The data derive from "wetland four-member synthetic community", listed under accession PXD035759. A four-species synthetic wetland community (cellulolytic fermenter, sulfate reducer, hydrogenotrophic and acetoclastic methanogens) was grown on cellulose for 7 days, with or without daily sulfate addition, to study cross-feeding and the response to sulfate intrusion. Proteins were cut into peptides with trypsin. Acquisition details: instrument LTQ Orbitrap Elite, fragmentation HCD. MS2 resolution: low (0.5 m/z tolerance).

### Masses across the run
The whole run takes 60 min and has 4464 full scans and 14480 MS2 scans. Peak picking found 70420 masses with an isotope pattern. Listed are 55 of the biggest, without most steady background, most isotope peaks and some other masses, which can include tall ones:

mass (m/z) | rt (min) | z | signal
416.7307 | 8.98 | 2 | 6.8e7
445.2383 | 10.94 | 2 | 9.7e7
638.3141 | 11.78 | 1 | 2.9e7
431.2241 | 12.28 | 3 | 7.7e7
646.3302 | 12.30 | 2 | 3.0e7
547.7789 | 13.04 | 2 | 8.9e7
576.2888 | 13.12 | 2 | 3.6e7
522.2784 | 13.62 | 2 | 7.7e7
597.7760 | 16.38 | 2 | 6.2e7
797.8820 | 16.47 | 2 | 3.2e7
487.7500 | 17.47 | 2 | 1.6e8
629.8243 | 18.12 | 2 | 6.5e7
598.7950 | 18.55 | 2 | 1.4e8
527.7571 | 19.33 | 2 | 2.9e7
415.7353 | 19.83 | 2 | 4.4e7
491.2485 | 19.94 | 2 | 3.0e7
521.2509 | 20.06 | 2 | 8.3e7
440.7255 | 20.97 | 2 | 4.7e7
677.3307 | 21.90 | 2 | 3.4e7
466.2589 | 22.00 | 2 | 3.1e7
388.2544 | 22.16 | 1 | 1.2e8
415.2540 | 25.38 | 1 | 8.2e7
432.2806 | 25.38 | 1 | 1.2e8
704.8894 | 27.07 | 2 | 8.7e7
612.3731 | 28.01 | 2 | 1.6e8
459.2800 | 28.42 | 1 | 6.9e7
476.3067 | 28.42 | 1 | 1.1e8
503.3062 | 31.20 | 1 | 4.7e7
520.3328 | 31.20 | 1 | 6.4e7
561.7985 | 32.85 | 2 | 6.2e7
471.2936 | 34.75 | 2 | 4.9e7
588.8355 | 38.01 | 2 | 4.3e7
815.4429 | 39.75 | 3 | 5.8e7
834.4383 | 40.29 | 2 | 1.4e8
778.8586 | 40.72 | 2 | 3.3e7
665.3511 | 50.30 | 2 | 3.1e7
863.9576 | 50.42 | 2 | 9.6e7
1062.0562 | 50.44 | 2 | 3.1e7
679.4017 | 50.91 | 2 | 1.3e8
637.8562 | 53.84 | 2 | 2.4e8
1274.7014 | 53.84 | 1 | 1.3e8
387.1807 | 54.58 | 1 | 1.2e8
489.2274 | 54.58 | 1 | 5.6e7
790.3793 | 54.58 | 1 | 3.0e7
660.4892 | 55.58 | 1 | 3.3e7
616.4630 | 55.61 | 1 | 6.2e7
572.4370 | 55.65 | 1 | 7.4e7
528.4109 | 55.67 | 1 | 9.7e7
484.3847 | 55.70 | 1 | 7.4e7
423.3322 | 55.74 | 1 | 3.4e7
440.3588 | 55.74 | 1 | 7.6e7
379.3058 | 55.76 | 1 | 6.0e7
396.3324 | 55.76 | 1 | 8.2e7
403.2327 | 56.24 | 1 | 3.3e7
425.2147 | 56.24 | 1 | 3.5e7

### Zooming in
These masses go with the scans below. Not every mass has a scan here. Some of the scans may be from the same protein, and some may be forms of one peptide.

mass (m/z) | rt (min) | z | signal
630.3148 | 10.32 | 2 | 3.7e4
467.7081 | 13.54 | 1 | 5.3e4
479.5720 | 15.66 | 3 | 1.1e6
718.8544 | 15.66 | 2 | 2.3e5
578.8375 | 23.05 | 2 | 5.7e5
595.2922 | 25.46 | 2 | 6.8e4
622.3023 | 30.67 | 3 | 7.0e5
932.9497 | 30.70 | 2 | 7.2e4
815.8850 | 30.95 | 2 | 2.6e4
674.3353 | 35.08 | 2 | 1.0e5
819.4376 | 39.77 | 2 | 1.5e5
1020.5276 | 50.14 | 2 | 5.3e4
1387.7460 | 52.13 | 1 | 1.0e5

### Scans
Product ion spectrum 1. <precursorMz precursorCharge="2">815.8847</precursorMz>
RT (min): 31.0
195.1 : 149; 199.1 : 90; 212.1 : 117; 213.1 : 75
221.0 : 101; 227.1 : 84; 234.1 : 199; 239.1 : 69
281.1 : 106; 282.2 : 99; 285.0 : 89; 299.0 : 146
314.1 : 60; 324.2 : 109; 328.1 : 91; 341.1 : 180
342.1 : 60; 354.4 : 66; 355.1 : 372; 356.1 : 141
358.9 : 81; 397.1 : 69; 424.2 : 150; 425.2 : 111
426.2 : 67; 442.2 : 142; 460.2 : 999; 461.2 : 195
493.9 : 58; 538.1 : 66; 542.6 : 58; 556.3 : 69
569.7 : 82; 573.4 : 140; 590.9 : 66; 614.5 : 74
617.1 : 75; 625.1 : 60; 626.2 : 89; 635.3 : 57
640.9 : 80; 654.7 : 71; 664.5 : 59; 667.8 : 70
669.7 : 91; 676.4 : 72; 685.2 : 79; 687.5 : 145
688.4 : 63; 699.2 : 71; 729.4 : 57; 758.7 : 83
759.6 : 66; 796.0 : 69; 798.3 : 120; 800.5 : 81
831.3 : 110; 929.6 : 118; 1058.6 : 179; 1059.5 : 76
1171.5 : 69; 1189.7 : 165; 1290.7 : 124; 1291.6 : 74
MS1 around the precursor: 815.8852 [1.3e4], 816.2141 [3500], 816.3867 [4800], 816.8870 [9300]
Putative peptide: NPQ[Deamidated]TMEEINIPESK
Probability correct: 90%
Alternative assignments: N[Deamidated]PQTMEEINIPESK - 10%
The fragments leave the site open.
Fragment annotation, taking the likeliest candidate:
195.1: b2-NH3
212.1: b2
234.1: y2
324.2: b3-NH3
341.1: b3
424.2: b4-H2O
442.2: b4
460.2: y4
461.2: y4 13C
573.4: y5 or b5
685.2: b6-NH3
687.5: y6
688.4: y6 13C
800.5: y7
831.3: b7
929.6: y8
1058.6: y9 or b9
1189.7: y10
1290.7: y11
1291.6: y11 13C

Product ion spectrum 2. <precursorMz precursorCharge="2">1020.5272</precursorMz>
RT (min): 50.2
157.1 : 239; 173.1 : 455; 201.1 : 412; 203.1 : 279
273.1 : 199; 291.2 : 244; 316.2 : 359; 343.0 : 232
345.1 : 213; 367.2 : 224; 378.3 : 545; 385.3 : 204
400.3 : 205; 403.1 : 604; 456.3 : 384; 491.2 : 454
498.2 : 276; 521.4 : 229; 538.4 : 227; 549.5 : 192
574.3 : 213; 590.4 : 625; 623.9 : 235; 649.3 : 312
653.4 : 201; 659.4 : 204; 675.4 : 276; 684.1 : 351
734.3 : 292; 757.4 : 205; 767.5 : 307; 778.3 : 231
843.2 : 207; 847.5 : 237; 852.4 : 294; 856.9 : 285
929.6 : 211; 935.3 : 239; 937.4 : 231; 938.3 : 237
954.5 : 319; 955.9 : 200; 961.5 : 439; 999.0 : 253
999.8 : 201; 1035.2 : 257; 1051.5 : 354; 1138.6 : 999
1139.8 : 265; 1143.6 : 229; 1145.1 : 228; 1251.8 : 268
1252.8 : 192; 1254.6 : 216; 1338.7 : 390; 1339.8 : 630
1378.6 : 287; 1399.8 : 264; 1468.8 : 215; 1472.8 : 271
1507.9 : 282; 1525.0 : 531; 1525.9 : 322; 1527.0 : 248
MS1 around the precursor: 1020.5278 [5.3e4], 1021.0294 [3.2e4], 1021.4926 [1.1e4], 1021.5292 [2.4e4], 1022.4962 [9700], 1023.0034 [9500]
Putative peptide: TVSDIGESLGQTYVVLSSGK
Probability correct: 99%
Fragment annotation:
173.1: a2
201.1: b2
273.1: y3-H2O
291.2: y3
378.3: y4
385.3: b4-H2O
403.1: b4
491.2: y5
498.2: b5-H2O
590.4: y6
852.4: y8
1138.6: y11
1139.8: y11 13C
1251.8: y12
1252.8: y12 13C
1338.7: y13
1525.0: y15
1525.9: y15 13C

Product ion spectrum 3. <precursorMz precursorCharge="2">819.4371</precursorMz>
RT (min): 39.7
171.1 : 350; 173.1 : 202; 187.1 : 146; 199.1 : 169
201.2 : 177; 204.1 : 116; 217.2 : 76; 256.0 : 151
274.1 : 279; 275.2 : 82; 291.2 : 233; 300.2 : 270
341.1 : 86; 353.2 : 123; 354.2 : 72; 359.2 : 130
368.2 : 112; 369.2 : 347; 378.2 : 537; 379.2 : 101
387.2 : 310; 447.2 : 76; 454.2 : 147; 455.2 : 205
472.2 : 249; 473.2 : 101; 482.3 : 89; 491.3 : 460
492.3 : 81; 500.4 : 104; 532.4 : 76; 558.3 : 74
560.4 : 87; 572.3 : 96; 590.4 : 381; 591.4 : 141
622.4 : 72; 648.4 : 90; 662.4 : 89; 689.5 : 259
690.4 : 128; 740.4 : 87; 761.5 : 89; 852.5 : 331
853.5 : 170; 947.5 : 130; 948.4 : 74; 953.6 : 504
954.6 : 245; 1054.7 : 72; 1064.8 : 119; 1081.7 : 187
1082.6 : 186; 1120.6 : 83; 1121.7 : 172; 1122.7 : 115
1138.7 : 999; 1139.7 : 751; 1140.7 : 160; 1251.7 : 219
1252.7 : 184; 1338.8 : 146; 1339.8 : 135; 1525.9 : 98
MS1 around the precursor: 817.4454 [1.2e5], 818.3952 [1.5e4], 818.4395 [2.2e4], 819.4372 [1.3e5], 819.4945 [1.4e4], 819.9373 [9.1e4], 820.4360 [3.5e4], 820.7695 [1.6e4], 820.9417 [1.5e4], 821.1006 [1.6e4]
Compared with scan 2, this peptide measures about 402.18 Da lighter. Recurring here: scan 2's y3, y4, y5, y6, y8, y11, y12 and y13.
Putative peptide: IGESLGQTYVVLSSGK
Probability correct: 99%
Fragment annotation:
171.1: b2
187.1: y2-NH3
204.1: y2
274.1: y3-NH3
291.2: y3
300.2: b3
359.2: a4
369.2: b4-H2O
378.2: y4
379.2: y4 13C
387.2: b4
472.2: a5
482.3: b5-H2O
491.3: y5
492.3: y5 13C
500.4: b5
532.4: y10-H2O++
572.3: y6-H2O
590.4: y6
591.4: y6 13C
689.5: y7
690.4: y7 13C
852.5: y8
853.5: y8 13C
953.6: y9
954.6: y9 13C
1081.7: y10
1121.7: y11-NH3
1122.7: y11-NH3 13C
1138.7: y11
1139.7: y11 13C
1251.7: y12
1252.7: y12 13C
1338.8: y13
1339.8: y13 13C

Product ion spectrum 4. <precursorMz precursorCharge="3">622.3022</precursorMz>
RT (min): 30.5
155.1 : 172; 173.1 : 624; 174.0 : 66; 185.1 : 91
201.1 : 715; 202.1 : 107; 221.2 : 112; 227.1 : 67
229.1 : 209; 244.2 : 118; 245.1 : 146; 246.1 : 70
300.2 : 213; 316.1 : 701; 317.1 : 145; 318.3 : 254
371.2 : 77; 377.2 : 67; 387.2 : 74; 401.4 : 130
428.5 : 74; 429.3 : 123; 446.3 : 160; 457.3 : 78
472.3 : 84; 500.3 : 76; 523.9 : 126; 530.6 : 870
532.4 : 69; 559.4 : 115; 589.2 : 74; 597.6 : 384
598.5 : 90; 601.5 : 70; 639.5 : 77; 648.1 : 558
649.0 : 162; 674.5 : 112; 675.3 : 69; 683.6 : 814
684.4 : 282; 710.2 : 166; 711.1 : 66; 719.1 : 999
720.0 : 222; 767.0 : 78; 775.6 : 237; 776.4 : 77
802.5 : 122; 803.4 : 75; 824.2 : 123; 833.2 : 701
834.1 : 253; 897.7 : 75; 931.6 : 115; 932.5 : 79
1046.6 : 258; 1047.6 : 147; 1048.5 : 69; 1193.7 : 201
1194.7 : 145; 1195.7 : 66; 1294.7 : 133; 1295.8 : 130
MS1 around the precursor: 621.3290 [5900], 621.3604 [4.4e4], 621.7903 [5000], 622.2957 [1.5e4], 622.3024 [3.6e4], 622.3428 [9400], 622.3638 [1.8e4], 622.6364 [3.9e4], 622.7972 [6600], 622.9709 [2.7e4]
Putative peptide: AEDLAATFDENEIKGNK
Probability correct: 99%
Fragment annotation:
173.1: a2
201.1: b2
244.2: y2-NH3
300.2: y3-H2O
316.1: b3
318.3: y3
401.4: b8-H2O++
429.3: b4
446.3: y4
457.3: y8-H2O++
472.3: a5
500.3: b5
523.9: y9++
532.4: b10++
559.4: y5
597.6: y10++
648.1: y11++
674.5: y12-H2O++
683.6: y12++
719.1: y13++
775.6: y14++
802.5: y7
803.4: y7 13C
824.2: y15-H2O++
833.2: y15++
897.7: y16++
931.6: y8
932.5: y8 13C
1046.6: y9
1047.6: y9 13C
1193.7: y10
1194.7: y10 13C
1294.7: y11
1295.8: y11 13C

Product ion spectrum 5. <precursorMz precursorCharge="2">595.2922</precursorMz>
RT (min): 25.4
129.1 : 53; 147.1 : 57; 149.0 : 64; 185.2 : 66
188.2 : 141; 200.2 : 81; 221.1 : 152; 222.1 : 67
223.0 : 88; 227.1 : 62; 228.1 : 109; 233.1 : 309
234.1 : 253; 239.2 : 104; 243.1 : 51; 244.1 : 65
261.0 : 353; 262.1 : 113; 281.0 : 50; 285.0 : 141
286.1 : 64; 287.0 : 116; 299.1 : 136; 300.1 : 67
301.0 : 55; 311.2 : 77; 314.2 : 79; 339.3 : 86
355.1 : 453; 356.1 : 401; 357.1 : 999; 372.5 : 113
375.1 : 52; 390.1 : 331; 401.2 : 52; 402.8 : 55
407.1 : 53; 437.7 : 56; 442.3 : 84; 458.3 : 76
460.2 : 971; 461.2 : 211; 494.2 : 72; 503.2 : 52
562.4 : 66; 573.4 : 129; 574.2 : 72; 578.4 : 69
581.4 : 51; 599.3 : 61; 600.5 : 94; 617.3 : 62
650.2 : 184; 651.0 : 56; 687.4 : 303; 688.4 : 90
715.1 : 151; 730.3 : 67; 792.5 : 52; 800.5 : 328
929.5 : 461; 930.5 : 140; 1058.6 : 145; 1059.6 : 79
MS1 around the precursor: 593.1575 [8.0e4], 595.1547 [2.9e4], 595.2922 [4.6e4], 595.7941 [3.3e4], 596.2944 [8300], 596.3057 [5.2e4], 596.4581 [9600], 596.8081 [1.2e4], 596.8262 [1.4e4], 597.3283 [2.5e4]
Against scan 1, the neutral mass is about 441.18 Da lighter. Shared peaks include that scan's y2, y4, y6, y7 and y8. Moved by the same mass: that scan's b7 to 390.1 (b3 here).
Putative peptide: MEEINIPESK
Probability correct: 99%
Fragment annotation:
129.1: y1-H2O
147.1: y1
233.1: a2
234.1: y2
243.1: b2-H2O
244.1: b2-NH3
261.0: b2
287.0: y5++
390.1: b3
442.3: y4-H2O
460.2: y4
461.2: y4 13C
503.2: b4
573.4: y5
599.3: b5-H2O
617.3: b5
687.4: y6
688.4: y6 13C
730.3: b6
800.5: y7
929.5: y8
930.5: y8 13C
1058.6: y9
1059.6: y9 13C

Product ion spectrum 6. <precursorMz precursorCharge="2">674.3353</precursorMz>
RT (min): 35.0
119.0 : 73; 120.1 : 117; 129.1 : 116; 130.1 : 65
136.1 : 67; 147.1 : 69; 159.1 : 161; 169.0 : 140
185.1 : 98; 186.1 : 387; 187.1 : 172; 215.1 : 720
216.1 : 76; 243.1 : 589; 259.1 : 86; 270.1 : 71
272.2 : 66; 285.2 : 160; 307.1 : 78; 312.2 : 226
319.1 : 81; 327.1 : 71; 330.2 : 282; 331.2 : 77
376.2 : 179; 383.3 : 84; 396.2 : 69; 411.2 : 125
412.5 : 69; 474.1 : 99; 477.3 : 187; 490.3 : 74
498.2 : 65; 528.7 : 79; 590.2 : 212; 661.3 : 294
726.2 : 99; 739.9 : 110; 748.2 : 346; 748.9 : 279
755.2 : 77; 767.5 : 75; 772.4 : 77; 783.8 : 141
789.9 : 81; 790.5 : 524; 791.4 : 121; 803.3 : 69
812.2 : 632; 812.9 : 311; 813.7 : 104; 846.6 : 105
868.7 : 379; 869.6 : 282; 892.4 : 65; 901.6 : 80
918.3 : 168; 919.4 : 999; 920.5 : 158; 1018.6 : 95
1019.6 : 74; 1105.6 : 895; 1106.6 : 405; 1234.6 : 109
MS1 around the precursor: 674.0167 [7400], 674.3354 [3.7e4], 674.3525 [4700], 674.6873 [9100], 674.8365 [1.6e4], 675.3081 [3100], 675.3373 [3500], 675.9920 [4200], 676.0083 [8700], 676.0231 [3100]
Putative peptide: LESVEEALTGGDK
Probability correct: 99%
Fragment annotation:
129.1: y1-H2O
147.1: y1
215.1: a2
243.1: b2
312.2: b3-H2O
319.1: y3
330.2: b3
376.2: y4
411.2: b4-H2O
477.3: y5
590.2: y6
661.3: y7
772.4: y8-H2O
790.5: y8
791.4: y8 13C
901.6: y9-H2O
919.4: y9
920.5: y9 13C
1018.6: y10
1019.6: y10 13C
1105.6: y11
1106.6: y11 13C
1234.6: y12

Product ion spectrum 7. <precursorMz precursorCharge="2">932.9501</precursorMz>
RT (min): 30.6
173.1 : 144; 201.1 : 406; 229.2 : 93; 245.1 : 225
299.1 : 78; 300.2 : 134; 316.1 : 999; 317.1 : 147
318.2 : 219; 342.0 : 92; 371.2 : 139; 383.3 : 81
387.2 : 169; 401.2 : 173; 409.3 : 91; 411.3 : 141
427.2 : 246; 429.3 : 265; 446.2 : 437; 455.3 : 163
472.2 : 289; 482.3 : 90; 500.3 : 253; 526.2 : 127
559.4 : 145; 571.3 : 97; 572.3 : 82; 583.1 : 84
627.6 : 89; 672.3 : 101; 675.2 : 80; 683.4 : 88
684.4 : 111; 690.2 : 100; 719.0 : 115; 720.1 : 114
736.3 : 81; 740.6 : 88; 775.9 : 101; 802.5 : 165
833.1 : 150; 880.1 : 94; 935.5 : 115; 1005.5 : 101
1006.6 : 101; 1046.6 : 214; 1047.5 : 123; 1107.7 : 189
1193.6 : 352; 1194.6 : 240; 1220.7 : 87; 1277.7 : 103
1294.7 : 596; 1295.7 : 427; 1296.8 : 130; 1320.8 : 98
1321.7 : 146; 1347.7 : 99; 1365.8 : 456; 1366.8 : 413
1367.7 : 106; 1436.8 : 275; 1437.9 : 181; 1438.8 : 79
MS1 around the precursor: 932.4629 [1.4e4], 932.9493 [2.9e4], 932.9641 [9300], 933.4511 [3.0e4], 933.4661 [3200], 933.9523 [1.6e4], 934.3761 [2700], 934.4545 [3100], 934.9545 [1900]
Same neutral mass as scan 4, at another charge and at about the same time. Recurring here: that scan's y5, y7, y9, y10, y11, y12++, y13++ and y15++.
Putative peptide: AEDLAATFDENEIKGNK
Probability correct: 99%
Fragment annotation:
173.1: a2
201.1: b2
299.1: b3-NH3
300.2: y3-H2O
316.1: b3
318.2: y3
401.2: a4
411.3: b4-H2O
429.3: b4
446.2: y4
472.2: a5
482.3: b5-H2O
500.3: b5
559.4: y5
571.3: b6
672.3: b7
683.4: y12++
719.0: y13++
802.5: y7
833.1: y15++
1046.6: y9
1047.5: y9 13C
1193.6: y10
1194.6: y10 13C
1294.7: y11
1295.7: y11 13C
1347.7: y12-H2O
1365.8: y12
1366.8: y12 13C
1436.8: y13
1437.9: y13 13C

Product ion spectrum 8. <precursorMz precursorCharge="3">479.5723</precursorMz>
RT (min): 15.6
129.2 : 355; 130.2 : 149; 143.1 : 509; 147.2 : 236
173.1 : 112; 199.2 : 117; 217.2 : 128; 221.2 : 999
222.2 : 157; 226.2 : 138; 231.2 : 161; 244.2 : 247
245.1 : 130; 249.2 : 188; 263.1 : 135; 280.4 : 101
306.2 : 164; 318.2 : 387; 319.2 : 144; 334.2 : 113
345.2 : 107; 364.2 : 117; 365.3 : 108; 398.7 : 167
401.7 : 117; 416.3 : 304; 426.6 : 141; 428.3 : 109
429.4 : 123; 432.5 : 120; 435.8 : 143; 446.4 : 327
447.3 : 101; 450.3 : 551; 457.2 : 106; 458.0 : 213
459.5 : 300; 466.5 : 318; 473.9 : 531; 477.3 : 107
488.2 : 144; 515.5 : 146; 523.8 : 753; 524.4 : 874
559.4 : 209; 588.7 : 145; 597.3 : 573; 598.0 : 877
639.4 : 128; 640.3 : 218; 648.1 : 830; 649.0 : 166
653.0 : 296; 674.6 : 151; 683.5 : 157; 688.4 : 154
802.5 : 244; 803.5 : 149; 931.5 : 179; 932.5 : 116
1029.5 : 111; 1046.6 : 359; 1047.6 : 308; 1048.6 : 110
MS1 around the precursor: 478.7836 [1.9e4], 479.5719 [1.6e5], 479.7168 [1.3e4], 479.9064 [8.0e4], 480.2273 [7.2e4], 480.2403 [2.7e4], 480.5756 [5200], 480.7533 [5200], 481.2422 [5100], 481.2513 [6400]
Against scan 4, the neutral mass is about 428.19 Da lighter. Recurring here: scan 4's y5, y7, y8, y9, y9++, y10++, y11++ and y12++.
Putative peptide: AATFDENEIKGNK
Probability correct: 99%
Fragment annotation:
129.2: y1-H2O
143.1: b2
147.2: y1
226.2: b3-H2O
244.2: b3
280.4: y5++
318.2: y3
401.7: y7++
428.3: y4-H2O
432.5: y11+++
446.4: y4
447.3: y4 13C
466.5: y8++
473.9: precursor-H2O+++
488.2: b5-H2O
523.8: y9++
559.4: y5
597.3: y10++
648.1: y11++
683.5: y12++
688.4: y6
802.5: y7
803.5: y7 13C
931.5: y8
932.5: y8 13C
1029.5: y9-NH3
1046.6: y9

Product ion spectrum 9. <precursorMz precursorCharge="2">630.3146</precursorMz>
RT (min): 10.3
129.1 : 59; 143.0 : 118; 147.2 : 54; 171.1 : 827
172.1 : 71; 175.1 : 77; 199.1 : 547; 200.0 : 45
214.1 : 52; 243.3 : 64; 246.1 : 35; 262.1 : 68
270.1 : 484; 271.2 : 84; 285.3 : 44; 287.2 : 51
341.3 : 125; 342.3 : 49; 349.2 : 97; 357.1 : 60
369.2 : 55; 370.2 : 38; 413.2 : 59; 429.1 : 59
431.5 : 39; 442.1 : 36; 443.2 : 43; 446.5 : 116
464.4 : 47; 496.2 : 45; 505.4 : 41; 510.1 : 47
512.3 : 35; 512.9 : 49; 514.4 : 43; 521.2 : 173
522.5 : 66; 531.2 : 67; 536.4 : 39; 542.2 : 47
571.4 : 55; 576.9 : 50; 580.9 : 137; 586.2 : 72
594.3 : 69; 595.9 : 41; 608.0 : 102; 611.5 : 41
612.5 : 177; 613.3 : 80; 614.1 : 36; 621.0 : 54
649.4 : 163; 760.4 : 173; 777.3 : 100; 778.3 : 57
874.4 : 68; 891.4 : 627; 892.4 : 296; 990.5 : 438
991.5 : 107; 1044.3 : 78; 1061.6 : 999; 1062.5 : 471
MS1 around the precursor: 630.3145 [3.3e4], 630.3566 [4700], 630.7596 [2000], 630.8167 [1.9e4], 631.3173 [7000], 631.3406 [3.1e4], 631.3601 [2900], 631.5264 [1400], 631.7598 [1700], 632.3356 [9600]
Putative peptide: VVAVNQQGDSDK
Probability correct: 99%
Fragment annotation:
129.1: y1-H2O
147.2: y1
171.1: a2
199.1: b2
262.1: y2
270.1: b3
341.3: a4
349.2: y3
369.2: b4
446.5: y8++
464.4: y4
521.2: y5
531.2: y10++
580.9: y11++
594.3: b6-NH3
611.5: b6
649.4: y6
760.4: y7-NH3
777.3: y7
874.4: y8-NH3
891.4: y8
892.4: y8 13C
990.5: y9
991.5: y9 13C
1061.6: y10
1062.5: y10 13C

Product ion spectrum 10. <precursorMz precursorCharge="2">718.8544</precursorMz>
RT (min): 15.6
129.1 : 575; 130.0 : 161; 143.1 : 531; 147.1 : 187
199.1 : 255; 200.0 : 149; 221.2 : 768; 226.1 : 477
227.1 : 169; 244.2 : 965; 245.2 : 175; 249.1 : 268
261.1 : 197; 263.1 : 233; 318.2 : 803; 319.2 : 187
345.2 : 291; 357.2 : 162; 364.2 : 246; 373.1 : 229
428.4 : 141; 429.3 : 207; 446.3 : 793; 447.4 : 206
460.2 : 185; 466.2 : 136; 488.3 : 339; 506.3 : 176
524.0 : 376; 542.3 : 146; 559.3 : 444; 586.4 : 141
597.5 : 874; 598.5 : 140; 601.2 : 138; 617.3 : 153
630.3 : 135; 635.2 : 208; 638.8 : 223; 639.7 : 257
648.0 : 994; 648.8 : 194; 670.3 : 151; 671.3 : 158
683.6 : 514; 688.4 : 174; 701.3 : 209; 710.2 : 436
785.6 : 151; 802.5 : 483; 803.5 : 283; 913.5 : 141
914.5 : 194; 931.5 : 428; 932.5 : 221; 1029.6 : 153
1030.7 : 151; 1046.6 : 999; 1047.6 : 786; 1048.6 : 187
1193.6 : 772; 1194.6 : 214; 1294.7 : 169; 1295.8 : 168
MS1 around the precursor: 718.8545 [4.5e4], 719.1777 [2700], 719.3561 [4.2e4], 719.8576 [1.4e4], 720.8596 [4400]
Same neutral mass as scan 8, at another charge and at about the same time. The peaks in common include that scan's y7, y8, y8++, y9, y9++, y10++, y11++ and y12++.
Putative peptide: AATFDENEIKGNK
Probability correct: 99%
Fragment annotation:
129.1: y1-H2O
143.1: b2
147.1: y1
226.1: b3-H2O
244.2: b3
261.1: y2
318.2: y3
428.4: y4-H2O
429.3: y4-NH3
446.3: y4
447.4: y4 13C
466.2: y8++
488.3: b5-H2O
506.3: b5
524.0: y9++
542.3: y5-NH3
559.3: y5
597.5: y10++
617.3: b6-H2O
635.2: b6
648.0: y11++
683.6: y12++
688.4: y6
710.2: precursor-H2O++
802.5: y7
803.5: y7 13C
913.5: y8-H2O
914.5: y8-NH3
931.5: y8
932.5: y8 13C
1046.6: y9
1047.6: y9 13C
1193.6: y10
1194.6: y10 13C
1294.7: y11
1295.8: y11 13C

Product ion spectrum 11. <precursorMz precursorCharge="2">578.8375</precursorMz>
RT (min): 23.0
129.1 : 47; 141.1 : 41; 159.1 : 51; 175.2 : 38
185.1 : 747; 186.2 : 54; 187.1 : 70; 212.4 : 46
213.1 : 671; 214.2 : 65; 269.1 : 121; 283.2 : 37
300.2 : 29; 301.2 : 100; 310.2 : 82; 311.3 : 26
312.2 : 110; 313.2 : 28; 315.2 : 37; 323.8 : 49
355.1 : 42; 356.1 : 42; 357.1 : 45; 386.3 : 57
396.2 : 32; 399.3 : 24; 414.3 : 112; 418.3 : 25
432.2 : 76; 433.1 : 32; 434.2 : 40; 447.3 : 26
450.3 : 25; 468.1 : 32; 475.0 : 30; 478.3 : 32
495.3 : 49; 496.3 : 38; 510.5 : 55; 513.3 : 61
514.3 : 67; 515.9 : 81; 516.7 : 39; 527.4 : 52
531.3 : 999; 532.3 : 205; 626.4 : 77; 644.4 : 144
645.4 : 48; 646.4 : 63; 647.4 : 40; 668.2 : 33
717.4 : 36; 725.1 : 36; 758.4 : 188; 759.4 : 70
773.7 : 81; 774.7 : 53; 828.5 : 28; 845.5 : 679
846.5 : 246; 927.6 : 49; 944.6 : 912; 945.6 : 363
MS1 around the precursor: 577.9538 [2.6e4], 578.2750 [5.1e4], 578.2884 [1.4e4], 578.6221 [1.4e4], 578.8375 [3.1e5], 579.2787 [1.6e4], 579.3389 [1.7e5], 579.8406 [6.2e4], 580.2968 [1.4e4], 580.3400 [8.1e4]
Putative peptide: VIVSNIPGTTR
Probability correct: 99%
Fragment annotation:
175.2: y1
185.1: a2
213.1: b2
312.2: b3
399.3: b4
414.3: y8-H2O++
434.2: y4
495.3: b5-H2O
514.3: y5-NH3
531.3: y5
532.3: y5 13C
644.4: y6
645.4: y6 13C
758.4: y7
759.4: y7 13C
828.5: y8-NH3
845.5: y8
846.5: y8 13C
927.6: y9-NH3
944.6: y9
945.6: y9 13C

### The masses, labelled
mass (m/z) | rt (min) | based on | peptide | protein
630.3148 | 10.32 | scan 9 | VVAVNQQGDSDK | Nucleic acid binding OB-fold tRNA/helicase-type (B8I8Y3)
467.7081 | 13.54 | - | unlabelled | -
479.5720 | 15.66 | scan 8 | AATFDENEIKGNK | Nucleic acid binding OB-fold tRNA/helicase-type (B8I8Y3)
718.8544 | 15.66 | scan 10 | AATFDENEIKGNK | Nucleic acid binding OB-fold tRNA/helicase-type (B8I8Y3)
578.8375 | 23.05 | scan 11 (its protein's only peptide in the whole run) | VIVSNIPGTTR | der (rests on one peptide)
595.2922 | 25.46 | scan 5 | MEEINIPESK | Histone family protein DNA-binding protein (B8I051)
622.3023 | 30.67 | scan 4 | AEDLAATFDENEIKGNK | Nucleic acid binding OB-fold tRNA/helicase-type (B8I8Y3)
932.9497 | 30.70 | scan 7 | AEDLAATFDENEIKGNK | Nucleic acid binding OB-fold tRNA/helicase-type (B8I8Y3)
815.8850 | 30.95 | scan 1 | NPQ[Deamidated]TMEEINIPESK (site uncertain) | Histone family protein DNA-binding protein (B8I051)
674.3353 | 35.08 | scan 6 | LESVEEALTGGDK | Histone family protein DNA-binding protein (B8I051)
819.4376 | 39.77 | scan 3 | IGESLGQTYVVLSSGK | Nucleic acid binding OB-fold tRNA/helicase-type (B8I8Y3)
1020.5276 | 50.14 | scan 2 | TVSDIGESLGQTYVVLSSGK | Nucleic acid binding OB-fold tRNA/helicase-type (B8I8Y3)
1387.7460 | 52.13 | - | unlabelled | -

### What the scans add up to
- Scans 1, 5 and 6: 3 peptides of Histone family protein DNA-binding protein (Ccel_3085, B8I051). These scans cover residues 29-41 and 62-75 of its 91 residues.
- Scans 2, 3, 4, 7, 8, 9 and 10: 5 peptides of Nucleic acid binding OB-fold tRNA/helicase-type (Ccel_3023, B8I8Y3). These scans cover residues 26-37, 66-82 and 94-113 of its 163 residues.